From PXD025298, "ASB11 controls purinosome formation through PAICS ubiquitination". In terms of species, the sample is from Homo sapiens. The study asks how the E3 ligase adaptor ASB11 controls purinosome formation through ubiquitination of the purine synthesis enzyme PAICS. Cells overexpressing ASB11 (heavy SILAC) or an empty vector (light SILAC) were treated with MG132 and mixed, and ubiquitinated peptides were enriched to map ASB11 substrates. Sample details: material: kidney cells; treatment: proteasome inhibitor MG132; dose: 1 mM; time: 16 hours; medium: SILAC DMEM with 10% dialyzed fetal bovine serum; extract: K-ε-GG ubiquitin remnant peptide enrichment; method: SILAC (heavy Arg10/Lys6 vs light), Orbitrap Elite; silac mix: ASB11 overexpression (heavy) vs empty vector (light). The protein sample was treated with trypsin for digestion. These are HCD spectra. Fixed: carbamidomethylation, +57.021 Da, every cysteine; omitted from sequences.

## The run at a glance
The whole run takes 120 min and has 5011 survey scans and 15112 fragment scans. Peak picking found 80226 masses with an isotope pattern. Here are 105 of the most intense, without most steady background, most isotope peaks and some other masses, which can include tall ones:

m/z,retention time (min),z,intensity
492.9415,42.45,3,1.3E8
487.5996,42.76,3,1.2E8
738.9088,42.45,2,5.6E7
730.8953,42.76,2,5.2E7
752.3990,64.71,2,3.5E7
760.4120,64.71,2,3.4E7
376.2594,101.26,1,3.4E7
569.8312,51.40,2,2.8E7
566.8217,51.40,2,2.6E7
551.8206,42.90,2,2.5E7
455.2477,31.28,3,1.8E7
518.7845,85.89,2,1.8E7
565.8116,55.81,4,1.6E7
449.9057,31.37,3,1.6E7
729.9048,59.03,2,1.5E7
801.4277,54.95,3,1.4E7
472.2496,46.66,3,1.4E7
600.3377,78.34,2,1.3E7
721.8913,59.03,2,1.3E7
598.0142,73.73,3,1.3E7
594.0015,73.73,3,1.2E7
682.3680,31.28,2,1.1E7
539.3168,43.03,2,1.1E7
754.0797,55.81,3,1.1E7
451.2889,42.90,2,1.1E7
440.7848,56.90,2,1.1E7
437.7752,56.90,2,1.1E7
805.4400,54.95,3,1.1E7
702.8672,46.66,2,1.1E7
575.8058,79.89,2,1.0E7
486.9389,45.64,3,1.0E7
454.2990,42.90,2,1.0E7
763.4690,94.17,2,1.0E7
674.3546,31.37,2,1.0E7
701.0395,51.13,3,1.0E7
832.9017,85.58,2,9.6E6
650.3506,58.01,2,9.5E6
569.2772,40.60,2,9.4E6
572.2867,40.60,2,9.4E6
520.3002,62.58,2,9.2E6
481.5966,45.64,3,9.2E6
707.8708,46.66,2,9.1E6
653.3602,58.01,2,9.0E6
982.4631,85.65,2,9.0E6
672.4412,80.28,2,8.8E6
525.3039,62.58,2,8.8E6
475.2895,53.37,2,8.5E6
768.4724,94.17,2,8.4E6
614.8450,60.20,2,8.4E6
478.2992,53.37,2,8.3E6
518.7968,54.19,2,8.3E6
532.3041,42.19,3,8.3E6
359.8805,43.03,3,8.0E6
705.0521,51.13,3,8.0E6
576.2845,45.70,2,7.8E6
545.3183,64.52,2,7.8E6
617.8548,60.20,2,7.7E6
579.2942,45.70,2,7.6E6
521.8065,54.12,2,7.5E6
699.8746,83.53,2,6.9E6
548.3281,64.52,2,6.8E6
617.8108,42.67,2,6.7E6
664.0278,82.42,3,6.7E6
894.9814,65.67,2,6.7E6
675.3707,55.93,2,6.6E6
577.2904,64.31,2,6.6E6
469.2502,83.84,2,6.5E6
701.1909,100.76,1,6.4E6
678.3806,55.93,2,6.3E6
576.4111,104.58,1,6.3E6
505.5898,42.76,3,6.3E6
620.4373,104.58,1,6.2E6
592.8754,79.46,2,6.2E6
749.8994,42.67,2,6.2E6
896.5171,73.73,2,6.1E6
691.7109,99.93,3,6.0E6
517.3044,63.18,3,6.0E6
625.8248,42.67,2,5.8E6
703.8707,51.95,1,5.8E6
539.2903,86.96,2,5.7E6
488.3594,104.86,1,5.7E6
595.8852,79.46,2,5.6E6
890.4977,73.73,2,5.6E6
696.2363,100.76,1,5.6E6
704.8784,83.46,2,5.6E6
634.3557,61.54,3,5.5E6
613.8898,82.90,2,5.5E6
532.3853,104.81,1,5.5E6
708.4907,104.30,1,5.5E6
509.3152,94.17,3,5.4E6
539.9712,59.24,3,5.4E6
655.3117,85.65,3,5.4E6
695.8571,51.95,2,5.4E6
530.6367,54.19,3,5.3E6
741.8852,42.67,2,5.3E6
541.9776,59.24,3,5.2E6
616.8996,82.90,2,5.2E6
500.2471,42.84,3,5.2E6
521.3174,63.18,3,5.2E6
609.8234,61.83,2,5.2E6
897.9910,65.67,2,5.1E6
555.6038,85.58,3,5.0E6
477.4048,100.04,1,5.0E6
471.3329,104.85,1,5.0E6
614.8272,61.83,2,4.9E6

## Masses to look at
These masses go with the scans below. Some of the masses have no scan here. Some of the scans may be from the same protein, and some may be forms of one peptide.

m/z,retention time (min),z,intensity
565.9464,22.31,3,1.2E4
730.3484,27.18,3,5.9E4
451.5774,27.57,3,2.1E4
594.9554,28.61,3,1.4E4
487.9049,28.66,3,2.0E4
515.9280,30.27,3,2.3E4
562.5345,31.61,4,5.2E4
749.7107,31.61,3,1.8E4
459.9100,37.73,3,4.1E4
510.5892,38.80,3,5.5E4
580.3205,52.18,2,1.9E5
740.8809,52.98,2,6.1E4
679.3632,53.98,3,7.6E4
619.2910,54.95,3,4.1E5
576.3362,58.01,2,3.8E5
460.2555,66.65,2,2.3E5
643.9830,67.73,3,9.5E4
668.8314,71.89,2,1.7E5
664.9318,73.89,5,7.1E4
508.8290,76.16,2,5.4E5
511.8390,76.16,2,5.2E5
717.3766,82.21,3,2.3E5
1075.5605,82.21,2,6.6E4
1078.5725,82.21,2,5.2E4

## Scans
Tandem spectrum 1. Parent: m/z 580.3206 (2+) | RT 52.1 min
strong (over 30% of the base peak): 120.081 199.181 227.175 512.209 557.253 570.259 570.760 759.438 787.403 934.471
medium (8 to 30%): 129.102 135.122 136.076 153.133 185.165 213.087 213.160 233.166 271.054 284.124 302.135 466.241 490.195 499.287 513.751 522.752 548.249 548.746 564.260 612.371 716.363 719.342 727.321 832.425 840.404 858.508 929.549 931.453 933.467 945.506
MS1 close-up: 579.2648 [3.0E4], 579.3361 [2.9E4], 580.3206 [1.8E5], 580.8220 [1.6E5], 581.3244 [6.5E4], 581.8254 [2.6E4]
Top candidate: ETAVFINISR(+10.01)
Certainty: 99%
Runners-up: none close
Fragment ions: 759.438: y6 | 120.081: immonium F | 612.371: y5 | 929.549: y8 | 499.287: y4 | 858.508: y7 | 284.124: b3-H2O | 302.135: b3 | 213.087: b2-H2O

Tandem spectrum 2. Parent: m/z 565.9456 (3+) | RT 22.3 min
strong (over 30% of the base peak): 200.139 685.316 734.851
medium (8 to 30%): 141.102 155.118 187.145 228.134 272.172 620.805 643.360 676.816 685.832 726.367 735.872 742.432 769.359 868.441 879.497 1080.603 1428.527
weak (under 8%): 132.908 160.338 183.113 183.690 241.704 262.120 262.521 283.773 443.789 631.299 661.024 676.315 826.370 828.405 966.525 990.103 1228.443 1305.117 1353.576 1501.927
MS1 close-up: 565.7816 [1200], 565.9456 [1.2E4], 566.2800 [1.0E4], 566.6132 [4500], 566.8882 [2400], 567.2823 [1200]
Top candidate: NIVECNSHVK(+114.04)EPR
Certainty: 99%
Runners-up: none close
Fragment ions: 200.139: a2 | 734.851: y11^2 | 685.316: y10^2 | 272.172: y2 | 228.134: b2 | 676.816: y10-NH3^2 | 620.805: y9^2 | 643.360: y4 | 879.497: y6 | 726.367: y11-NH3^2 | 1080.603: y8 | 742.432: y5 | 966.525: y7 | 676.315: y10-H2O^2

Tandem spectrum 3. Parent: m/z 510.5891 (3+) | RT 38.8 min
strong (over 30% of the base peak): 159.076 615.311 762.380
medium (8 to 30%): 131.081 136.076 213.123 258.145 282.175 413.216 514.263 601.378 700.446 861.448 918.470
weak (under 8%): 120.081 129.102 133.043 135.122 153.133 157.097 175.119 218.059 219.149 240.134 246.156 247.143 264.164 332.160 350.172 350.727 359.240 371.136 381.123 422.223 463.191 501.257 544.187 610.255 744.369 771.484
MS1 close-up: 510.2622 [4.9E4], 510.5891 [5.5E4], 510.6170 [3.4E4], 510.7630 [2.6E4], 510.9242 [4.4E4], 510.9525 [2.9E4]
Top candidate: CGYYNTAVK(+114.04)LAR
Certainty: 99%
Runners-up: none close
Fragment ions: 700.446: y5 | 601.378: y4 | 136.076: immonium Y | 359.240: y3 | 381.123: b3 | 771.484: y6 | 246.156: y2 | 218.059: b2 | 350.727: y5^2 | 133.043: a1 | 175.119: y1 | 544.187: b4

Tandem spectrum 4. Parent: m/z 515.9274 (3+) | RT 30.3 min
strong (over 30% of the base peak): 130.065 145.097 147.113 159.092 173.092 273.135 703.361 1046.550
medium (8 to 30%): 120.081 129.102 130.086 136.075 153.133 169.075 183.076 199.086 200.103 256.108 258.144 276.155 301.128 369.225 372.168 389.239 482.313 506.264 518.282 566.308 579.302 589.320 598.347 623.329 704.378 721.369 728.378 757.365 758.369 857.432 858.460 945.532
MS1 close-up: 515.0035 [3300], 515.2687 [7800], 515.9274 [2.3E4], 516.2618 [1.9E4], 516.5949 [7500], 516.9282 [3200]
Top candidate: NWAQTK(+114.04)NAELEK
Certainty: 99%
Runners-up: none close
Fragment ions: 273.135: a2 | 703.361: y6 | 147.113: y1 | 159.092: immonium W | 130.065: y2-NH3^2 | 1046.550: y8 | 200.103: int. AQ | 301.128: b2 | 389.239: y3 | 589.320: y5 | 276.155: y2 | 518.282: y4 | 623.329: y10^2 | 129.102: y1-H2O | 579.302: y9-NH3^2 | 258.144: y2-H2O | 372.168: b3 | 130.086: y1-NH3

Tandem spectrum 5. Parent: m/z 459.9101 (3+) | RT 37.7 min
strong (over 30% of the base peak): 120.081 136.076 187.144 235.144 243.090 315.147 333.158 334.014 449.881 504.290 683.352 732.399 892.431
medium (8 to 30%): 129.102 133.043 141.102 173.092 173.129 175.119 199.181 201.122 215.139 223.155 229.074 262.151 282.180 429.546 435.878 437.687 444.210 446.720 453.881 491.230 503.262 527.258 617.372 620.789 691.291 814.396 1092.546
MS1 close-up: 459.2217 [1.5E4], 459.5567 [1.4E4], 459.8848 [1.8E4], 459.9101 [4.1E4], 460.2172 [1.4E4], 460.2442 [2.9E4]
Top candidate: ITASLCDLK(+114.04)SR
Certainty: 99%
Runners-up: none close
Fragment ions: 892.431: y6 | 732.399: y5 | 187.144: a2 | 504.290: y3 | 175.119: y1 | 262.151: y2 | 215.139: b2 | 617.372: y4 | 1092.546: y8 | 503.262: y7^2 | 133.043: immonium C(cam) | 446.720: y6^2

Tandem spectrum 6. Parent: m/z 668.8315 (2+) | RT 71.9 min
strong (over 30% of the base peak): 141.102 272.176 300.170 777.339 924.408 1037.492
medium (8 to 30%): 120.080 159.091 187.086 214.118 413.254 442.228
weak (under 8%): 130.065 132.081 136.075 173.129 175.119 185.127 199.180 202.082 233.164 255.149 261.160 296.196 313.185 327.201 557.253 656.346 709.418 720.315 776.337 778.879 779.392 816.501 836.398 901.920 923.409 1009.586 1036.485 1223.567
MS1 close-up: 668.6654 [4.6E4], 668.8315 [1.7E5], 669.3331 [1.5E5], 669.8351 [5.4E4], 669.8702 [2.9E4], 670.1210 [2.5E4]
Top candidate: LWLFGYDEQR(+10.01)
Certainty: 99%
Runners-up: none close
Fragment ions: 1037.492: y8 | 924.408: y7 | 300.170: b2 | 272.176: a2 | 777.339: y6 | 159.091: immonium W | 413.254: b3 | 442.228: y3 | 120.080: immonium F | 313.185: y2 | 720.315: y5 | 1223.567: y9 | 185.127: y1 | 233.164: int. LF-CO | 136.075: immonium Y | 557.253: y4 | 261.160: int. LF

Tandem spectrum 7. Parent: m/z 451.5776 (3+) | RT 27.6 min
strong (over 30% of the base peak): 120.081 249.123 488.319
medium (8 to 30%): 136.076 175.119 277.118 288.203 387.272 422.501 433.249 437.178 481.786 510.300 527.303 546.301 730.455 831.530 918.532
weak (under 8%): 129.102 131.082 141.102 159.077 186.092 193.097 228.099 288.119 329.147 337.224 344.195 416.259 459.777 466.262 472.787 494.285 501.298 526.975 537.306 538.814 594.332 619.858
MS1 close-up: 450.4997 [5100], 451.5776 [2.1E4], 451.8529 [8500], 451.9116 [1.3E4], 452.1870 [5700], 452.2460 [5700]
Top candidate: FEGTSTK(+114.04)TVIR
Certainty: 99%
Runners-up: none close
Fragment ions: 120.081: immonium F | 488.319: y4 | 249.123: a2 | 277.118: b2 | 175.119: y1 | 387.272: y3 | 730.455: y5 | 918.532: y7 | 288.203: y2 | 510.300: y8^2 | 159.077: int. GT | 501.298: y8-H2O^2 | 131.082: int. GT-CO | 416.259: y6^2 | 459.777: y7^2 | 594.332: y10-H2O^2 | 538.814: y9^2 | 344.195: int. TK(+114.04) | 288.119: int. EGT

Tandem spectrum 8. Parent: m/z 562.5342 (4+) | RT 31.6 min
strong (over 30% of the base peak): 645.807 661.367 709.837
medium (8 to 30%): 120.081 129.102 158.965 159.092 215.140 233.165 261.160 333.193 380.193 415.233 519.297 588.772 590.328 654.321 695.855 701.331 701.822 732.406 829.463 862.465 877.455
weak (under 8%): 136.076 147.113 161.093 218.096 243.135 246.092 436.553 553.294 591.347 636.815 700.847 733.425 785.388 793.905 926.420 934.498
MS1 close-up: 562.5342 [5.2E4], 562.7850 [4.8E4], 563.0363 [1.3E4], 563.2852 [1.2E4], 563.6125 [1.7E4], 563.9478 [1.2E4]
Top candidate: IEHLK(+114.04)EHSSDQPAAASVWK
Certainty: 99%
Runners-up: none close
Fragment ions: 709.837: b11^2 | 661.367: y6 | 645.807: b10^2 | 333.193: y2 | 415.233: y8^2 | 590.328: y5 | 519.297: y4 | 732.406: y7 | 159.092: immonium W | 215.140: a2 | 701.331: b11-NH3^2 | 701.822: b11-NH3^2 M+1 | 380.193: b3 | 129.102: y1-H2O | 829.463: y8 | 147.113: y1 | 243.135: b2

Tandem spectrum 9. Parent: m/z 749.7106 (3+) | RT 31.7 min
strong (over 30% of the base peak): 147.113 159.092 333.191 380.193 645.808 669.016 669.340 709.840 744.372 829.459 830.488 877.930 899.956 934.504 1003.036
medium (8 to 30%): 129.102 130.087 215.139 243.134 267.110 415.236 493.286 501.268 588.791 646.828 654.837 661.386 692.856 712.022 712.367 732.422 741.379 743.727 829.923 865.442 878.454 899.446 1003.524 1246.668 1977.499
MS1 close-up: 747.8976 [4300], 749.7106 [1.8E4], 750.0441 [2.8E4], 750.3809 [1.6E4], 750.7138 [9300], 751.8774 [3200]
The same neutral mass as scan 8, at another charge and at about the same time. Shared peaks include scan 8's b3, b10^2, b11^2, y1, y2, y7, y8 and y8^2.
Top candidate: IEHLK(+114.04)EHSSDQPAAASVWK
Certainty: 99%
Runners-up: none close
Fragment ions: 829.459: y8 | 380.193: b3 | 709.840: b11^2 | 333.191: y2 | 159.092: immonium W | 645.808: b10^2 | 147.113: y1 | 877.930: y15^2 | 899.956: b16-NH3^2 | 1003.036: y17^2 | 934.504: y16^2 | 415.236: y8^2 | 732.422: y7 | 712.022: y18^3 | 712.367: y18^3 M+1 | 130.087: y1-NH3 | 129.102: y1-H2O | 215.139: a2 | 661.386: y6 | 743.727: prec-H2O^3 | 493.286: b4 | 243.134: b2 | 1003.524: y17^2 M+1 | 267.110: int. EH | 501.268: b7^2 | 899.446: b16-H2O^2

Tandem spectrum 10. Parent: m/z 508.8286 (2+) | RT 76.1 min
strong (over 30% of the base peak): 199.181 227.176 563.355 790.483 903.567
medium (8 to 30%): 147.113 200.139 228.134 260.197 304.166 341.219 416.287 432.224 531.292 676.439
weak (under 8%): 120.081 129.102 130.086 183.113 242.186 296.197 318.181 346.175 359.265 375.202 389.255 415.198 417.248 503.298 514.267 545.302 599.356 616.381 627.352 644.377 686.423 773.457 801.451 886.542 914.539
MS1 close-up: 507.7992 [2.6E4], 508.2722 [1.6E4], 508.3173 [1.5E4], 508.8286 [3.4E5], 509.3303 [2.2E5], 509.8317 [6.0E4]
Top candidate: ILNIFGVIK
Certainty: 99%
Runners-up: none close
Fragment ions: 199.181: a2 | 790.483: y7 | 903.567: y8 | 563.355: y5 | 227.176: b2 | 676.439: y6 | 228.134: int. LN | 416.287: y4 | 341.219: b3 | 432.224: int. NIFG | 260.197: y2 | 200.139: int. LN-CO | 147.113: y1 | 304.166: int. FGV | 773.457: y7-NH3 | 417.248: int. IFGV | 886.542: y8-NH3 | 359.265: y3 | 375.202: int. NIF | 129.102: y1-H2O | 318.181: int. IFG | 130.086: y1-NH3 | 120.081: immonium F | 242.186: y2-H2O

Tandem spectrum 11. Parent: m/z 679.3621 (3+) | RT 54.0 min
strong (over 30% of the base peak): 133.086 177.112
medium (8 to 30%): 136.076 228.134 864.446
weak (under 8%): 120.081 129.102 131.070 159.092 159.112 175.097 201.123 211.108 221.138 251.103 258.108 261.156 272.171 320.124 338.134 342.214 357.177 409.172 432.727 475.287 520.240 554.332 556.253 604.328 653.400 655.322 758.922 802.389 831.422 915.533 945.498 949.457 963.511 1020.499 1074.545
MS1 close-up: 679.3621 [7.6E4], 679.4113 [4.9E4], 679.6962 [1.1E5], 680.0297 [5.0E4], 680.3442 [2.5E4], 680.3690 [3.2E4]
Top candidate: VQEYPTLK(+114.04)VPYETLNK
Certainty: 99%
Runners-up: none close
Fragment ions: 864.446: y7 | 136.076: immonium Y | 228.134: b2 | 357.177: b3 | 758.922: y12^2 | 432.727: y7^2 | 963.511: y8 | 653.400: int. PTLK(+114.04)V | 554.332: int. PTLK(+114.04) | 211.108: b2-NH3 | 261.156: y2 | 520.240: b4 | 129.102: y1-H2O | 831.422: b7 | 475.287: y4 | 604.328: y5

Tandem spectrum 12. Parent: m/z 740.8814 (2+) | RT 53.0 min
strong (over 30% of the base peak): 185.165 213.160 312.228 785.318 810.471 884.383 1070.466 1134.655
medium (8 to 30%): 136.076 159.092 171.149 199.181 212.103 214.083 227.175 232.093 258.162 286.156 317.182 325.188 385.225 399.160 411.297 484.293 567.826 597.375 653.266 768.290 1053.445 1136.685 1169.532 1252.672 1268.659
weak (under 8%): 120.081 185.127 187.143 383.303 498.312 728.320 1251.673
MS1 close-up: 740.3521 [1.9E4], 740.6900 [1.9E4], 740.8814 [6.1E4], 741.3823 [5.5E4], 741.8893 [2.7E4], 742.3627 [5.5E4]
Top candidate: VIVVWVGTNNHEN
Certainty: 99%
Runners-up: none close
Fragment ions: 213.160: b2 | 312.228: b3 | 785.318: y7 | 185.165: a2 | 1070.466: y9 | 884.383: y8 | 1169.532: y10 | 411.297: b4 | 385.225: int. VVW | 159.092: immonium W | 768.290: y7-NH3 | 597.375: b5 | 1053.445: y9-NH3 | 286.156: int. VW | 399.160: y3 | 484.293: int. VVWV | 258.162: int. VW-CO | 383.303: a4 | 498.312: int. IVVW

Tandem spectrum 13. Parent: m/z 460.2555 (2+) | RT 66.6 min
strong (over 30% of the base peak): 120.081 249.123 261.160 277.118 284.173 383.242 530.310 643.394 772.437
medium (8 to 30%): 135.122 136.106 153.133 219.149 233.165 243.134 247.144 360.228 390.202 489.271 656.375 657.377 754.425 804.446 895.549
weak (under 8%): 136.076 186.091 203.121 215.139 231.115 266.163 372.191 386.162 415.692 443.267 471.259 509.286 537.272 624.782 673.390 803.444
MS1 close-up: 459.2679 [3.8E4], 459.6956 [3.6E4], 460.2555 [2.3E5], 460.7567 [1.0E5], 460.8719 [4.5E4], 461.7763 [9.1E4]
Top candidate: FELFVMK(+6.02)
Certainty: 99%
Runners-up: none close
Fragment ions: 249.123: a2 | 120.081: immonium F | 643.394: y5 | 284.173: y2 | 277.118: b2 | 772.437: y6 | 261.160: int. LF | 530.310: y4 | 383.242: y3 | 390.202: b3 | 153.133: y1 | 360.228: int. LFV | 233.165: int. LF-CO | 135.122: y1-H2O | 136.106: y1-NH3 | 754.425: y6-H2O | 247.144: int. FV | 489.271: int. ELFV | 219.149: int. FV-CO | 243.134: int. EL | 266.163: y2-H2O | 372.191: b3-H2O | 231.115: int. VM | 203.121: int. VM-CO | 215.139: int. EL-CO | 537.272: b4

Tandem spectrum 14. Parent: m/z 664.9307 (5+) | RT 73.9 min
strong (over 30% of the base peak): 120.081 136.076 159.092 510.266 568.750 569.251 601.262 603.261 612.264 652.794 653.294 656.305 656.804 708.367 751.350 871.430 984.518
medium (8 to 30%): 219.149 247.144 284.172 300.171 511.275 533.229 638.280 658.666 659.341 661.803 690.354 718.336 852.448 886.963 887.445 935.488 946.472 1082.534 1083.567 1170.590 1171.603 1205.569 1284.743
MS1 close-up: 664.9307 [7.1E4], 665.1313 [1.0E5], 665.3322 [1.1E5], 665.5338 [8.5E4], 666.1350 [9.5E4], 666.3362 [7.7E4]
Top candidate: THFHDLPCGASVILGNNGFIWIYPTPEHK
Certainty: 99%
Runners-up: none close
Fragment ions: 603.261: b11-H2O^2 | 708.367: y6 | 136.076: immonium Y | 871.430: y7 | 159.092: immonium W | 510.266: y4 | 612.264: b11^2 | 653.294: b12-H2O^2 M+1 | 569.251: b10^2 M+1 | 652.794: b12-H2O^2 | 568.750: b10^2 | 120.081: immonium F | 751.350: b6 | 984.518: y8 | 1171.603: y9 M+1 | 1170.590: y9 | 533.229: b9^2 | 661.803: b12^2 | 718.336: b13^2 | 284.172: y2 | 690.354: y6-H2O | 511.275: y4 M+1 | 300.171: int. IW | 638.280: b5

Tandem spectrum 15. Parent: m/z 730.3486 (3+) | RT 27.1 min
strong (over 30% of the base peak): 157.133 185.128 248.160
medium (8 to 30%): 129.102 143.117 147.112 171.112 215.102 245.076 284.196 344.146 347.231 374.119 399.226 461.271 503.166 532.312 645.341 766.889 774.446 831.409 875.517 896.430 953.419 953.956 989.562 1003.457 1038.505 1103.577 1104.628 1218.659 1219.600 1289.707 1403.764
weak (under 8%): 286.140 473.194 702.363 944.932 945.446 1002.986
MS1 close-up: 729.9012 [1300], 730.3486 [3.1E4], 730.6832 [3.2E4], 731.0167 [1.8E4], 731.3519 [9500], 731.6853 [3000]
Top candidate: LAVDEEENADNNTK(+114.04)ANVTK
Certainty: 99%
Runners-up: none close
Fragment ions: 185.128: b2 | 157.133: a2 | 248.160: y2 | 532.312: y5 | 461.271: y4 | 143.117: int. AV-CO | 1218.659: y10 | 953.419: y16^2 | 774.446: y6 | 215.102: int. VD | 245.076: int. DE | 1103.577: y9 | 147.112: y1 | 374.119: int. DEE | 875.517: y7 | 347.231: y3 | 284.196: b3 | 831.409: y14^2 | 344.146: int. VDE | 503.166: int. DEEE | 989.562: y8 | 171.112: int. AV | 129.102: y1-H2O | 399.226: b4 | 1038.505: y18^2 | 645.341: y11^2 | 766.889: y13^2 | 944.932: y16-NH3^2 | 702.363: y12^2 | 286.140: int. AVD | 1002.986: y17^2 | 473.194: int. VDEE | 945.446: y16-NH3^2 M+1

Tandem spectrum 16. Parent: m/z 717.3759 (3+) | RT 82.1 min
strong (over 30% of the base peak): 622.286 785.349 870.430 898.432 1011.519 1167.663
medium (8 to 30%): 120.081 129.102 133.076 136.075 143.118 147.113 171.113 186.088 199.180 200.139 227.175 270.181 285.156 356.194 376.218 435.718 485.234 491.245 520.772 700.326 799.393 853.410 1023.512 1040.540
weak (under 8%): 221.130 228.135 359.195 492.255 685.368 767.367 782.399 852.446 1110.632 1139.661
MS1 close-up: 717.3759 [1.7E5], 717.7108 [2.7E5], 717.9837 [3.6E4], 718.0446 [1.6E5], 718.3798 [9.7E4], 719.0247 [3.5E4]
Top candidate: VANAESLNAIGVLIYMDQTK
Certainty: 99%
Runners-up: none close
Fragment ions: 785.349: y6 | 898.432: y7 | 1011.519: y8 | 870.430: b9 | 622.286: y5 | 491.245: y4 | 1040.540: b11 | 136.075: immonium Y | 199.180: int. LI-CO | 171.113: b2 | 799.393: b8 | 143.118: a2 | 285.156: b3 | 129.102: y1-H2O | 270.181: int. IGV | 485.234: b5 | 376.218: y3 | 200.139: int. LN-CO | 227.175: int. LI | 853.410: b9-NH3 | 186.088: int. AN | 147.113: y1 | 1023.512: b11-NH3 | 356.194: b4 | 492.255: y4 M+1 | 359.195: y3-NH3 | 228.135: int. LN

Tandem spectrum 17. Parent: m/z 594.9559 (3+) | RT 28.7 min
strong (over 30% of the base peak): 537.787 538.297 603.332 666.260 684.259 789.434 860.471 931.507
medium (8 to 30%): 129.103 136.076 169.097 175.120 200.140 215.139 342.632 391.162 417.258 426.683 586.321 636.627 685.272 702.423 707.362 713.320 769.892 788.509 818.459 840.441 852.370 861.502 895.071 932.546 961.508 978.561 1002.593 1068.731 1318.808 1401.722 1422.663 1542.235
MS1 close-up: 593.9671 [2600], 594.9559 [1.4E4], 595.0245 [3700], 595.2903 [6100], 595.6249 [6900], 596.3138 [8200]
Top candidate: EHSSDQPAAASVWK(+114.04)R
Certainty: 99%
Runners-up: none close
Fragment ions: 684.259: b6 | 931.507: y7 | 860.471: y6 | 789.434: y5 | 603.332: y3 | 666.260: b6-H2O | 702.423: y4 | 391.162: b7^2 | 586.321: y3-NH3 | 417.258: y2 | 169.097: int. PA | 426.683: b8^2 | 342.632: b6^2 | 852.370: b8 | 175.120: y1 | 685.272: b6 M+1

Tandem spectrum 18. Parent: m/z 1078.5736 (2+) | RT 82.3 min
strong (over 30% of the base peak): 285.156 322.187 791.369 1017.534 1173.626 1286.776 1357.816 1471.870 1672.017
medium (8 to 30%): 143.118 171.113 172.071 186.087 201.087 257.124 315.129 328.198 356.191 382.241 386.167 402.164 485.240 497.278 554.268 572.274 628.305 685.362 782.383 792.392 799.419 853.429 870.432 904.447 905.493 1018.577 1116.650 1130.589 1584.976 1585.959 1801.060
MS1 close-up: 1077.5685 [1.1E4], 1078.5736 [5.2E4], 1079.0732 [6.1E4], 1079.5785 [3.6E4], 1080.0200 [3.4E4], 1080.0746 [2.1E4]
Compared with scan 16, the neutral mass is about 6.03 Da heavier. The peaks in common include that scan's b2, b3, b4, b5 and b9. Moved by the same mass: scan 16's y3 to 382.241, y4 to 497.278, y5 to 628.305, y6 to 791.369, y7 to 904.447.
Top candidate: VANAESLNAIGVLIYMDQTK(+6.02)
Certainty: 99%
Runners-up: none close
Fragment ions: 1173.626: y10 | 791.369: y6 | 285.156: b3 | 1017.534: y8 | 356.191: b4 | 628.305: y5 | 870.432: b9 | 186.087: int. AN | 904.447: y7 | 497.278: y4 | 572.274: b6 | 782.383: b8-NH3 | 382.241: y3 | 171.113: b2 | 485.240: b5 | 315.129: int. NAE | 685.362: b7 | 853.429: b9-NH3 | 554.268: b6-H2O | 257.124: int. ANA | 799.419: b8 | 201.087: int. AE | 402.164: int. NAES | 386.167: int. ANAE | 143.118: a2 | 328.198: a4

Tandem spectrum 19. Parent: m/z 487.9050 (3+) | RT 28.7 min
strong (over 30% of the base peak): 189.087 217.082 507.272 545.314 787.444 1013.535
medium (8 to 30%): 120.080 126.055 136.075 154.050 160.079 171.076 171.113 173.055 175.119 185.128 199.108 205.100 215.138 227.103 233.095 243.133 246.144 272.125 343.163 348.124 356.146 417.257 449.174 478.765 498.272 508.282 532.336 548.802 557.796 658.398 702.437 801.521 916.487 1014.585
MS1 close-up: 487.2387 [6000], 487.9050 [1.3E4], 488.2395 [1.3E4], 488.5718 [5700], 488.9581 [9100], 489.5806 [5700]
Top candidate: SEMTPEELQK(+114.04)R
Certainty: 99%
Runners-up: none close
Fragment ions: 507.272: y7^2 | 189.087: a2 | 217.082: b2 | 1013.535: y7 | 545.314: y3 | 787.444: y5 | 233.095: int. MT | 658.398: y4 | 227.103: int. PE | 205.100: int. MT-CO | 356.146: int. PEE | 916.487: y6 | 199.108: int. TP | 557.796: y8^2 | 417.257: y2 | 243.133: int. EL | 175.119: y1 | 348.124: b3 | 215.138: int. EL-CO | 498.272: y7-H2O^2 | 449.174: b4 | 171.113: int. TP-CO

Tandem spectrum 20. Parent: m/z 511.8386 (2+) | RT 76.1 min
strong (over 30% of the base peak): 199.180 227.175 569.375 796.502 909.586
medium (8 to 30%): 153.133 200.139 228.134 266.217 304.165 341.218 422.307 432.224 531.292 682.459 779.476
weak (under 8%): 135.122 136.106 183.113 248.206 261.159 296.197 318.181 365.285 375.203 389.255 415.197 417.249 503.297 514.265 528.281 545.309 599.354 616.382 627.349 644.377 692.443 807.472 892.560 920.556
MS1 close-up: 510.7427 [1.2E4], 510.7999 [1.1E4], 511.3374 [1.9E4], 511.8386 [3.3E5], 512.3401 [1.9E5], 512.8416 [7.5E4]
Compared with scan 10, the neutral mass is about 6.02 Da heavier. Shared peaks include scan 10's b2 and b3. Moved by the same mass: scan 10's y1 to 153.133, y2 to 266.217, y3 to 365.285, y4 to 422.307, y5 to 569.375.
Top candidate: ILNIFGVIK(+6.02)
Certainty: 99%
Runners-up: none close
Fragment ions: 199.180: a2 | 796.502: y7 | 909.586: y8 | 569.375: y5 | 227.175: b2 | 228.134: int. LN | 422.307: y4 | 682.459: y6 | 341.218: b3 | 432.224: int. NIFG | 266.217: y2 | 200.139: int. LN-CO | 153.133: y1 | 304.165: int. FGV | 779.476: y7-NH3 | 417.249: int. IFGV | 375.203: int. NIF | 365.285: y3 | 892.560: y8-NH3 | 135.122: y1-H2O | 136.106: y1-NH3 | 318.181: int. IFG | 248.206: y2-H2O | 261.159: int. IF

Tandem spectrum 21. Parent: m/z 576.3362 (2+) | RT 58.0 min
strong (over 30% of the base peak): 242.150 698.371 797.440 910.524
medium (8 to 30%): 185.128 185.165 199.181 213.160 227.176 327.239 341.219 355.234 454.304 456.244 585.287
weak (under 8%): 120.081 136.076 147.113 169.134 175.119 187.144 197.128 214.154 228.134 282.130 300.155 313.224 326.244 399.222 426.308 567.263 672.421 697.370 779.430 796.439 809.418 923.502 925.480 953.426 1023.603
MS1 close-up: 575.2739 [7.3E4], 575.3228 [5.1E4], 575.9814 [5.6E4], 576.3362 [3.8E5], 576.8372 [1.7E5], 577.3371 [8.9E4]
Top candidate: GALIVLEGVDR(+10.01)
Certainty: 99%
Runners-up: none close
Fragment ions: 797.440: y7 | 698.371: y6 | 242.150: b3 | 910.524: y8 | 585.287: y5 | 456.244: y4 | 355.234: b4 | 199.181: int. LI-CO | 185.128: y1 | 327.239: a4 | 185.165: int. IV-CO | 213.160: int. IV | 227.176: int. LI | 454.304: b5 | 426.308: a5 | 1023.603: y9 | 399.222: y3 | 326.244: int. LIV | 779.430: y7-H2O | 300.155: y2 | 214.154: a3

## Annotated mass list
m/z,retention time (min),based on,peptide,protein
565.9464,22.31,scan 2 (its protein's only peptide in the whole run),NIVECNSHVK(+114.04)EPR,ZNFX1 (rests on one peptide)
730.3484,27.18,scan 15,LAVDEEENADNNTK(+114.04)ANVTK,TFRC
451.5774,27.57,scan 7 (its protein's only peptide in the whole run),FEGTSTK(+114.04)TVIR,CHRNA5 (rests on one peptide)
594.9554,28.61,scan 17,EHSSDQPAAASVWK(+114.04)R,MAEA
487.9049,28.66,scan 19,SEMTPEELQK(+114.04)R,SNRPD2
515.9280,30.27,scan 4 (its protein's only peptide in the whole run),NWAQTK(+114.04)NAELEK,QRICH1 (rests on one peptide)
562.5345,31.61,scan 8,IEHLK(+114.04)EHSSDQPAAASVWK,MAEA
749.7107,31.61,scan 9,IEHLK(+114.04)EHSSDQPAAASVWK,MAEA
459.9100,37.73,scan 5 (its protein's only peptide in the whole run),ITASLCDLK(+114.04)SR,HMGCS1 (rests on one peptide)
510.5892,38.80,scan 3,CGYYNTAVK(+114.04)LAR,MAEA
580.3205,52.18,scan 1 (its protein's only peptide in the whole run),ETAVFINISR(+10.01),GRHPR (rests on one peptide)
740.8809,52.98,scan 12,VIVVWVGTNNHEN,PAFAH1B2
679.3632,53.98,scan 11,VQEYPTLK(+114.04)VPYETLNK,MAEA
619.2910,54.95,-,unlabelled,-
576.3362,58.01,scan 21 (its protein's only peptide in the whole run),GALIVLEGVDR(+10.01),DTYMK (rests on one peptide)
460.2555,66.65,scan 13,FELFVMK(+6.02),KARS1
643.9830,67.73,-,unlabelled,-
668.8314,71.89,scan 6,LWLFGYDEQR(+10.01),ATG3
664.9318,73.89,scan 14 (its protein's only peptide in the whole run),THFHDLPCGASVILGNNGFIWIYPTPEHK,EXOSC2 (rests on one peptide)
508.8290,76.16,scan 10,ILNIFGVIK,TFRC
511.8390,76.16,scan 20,ILNIFGVIK(+6.02),TFRC
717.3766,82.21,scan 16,VANAESLNAIGVLIYMDQTK,TFRC
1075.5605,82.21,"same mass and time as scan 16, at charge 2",VANAESLNAIGVLIYMDQTK,TFRC
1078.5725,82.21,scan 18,VANAESLNAIGVLIYMDQTK(+6.02),TFRC

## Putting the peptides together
- Scans 3, 8, 9, 11 and 17: 4 peptides of E3 ubiquitin-protein transferase MAEA (MAEA, Q7L5Y9). These scans cover residues 16-31, 103-122 and 136-147 of its 396 residues.
- Scans 10, 15, 16, 18 and 20: 3 peptides of Transferrin receptor protein 1 (TFRC, P02786). These scans cover residues 40-58, 268-287 and 386-394 of its 760 residues.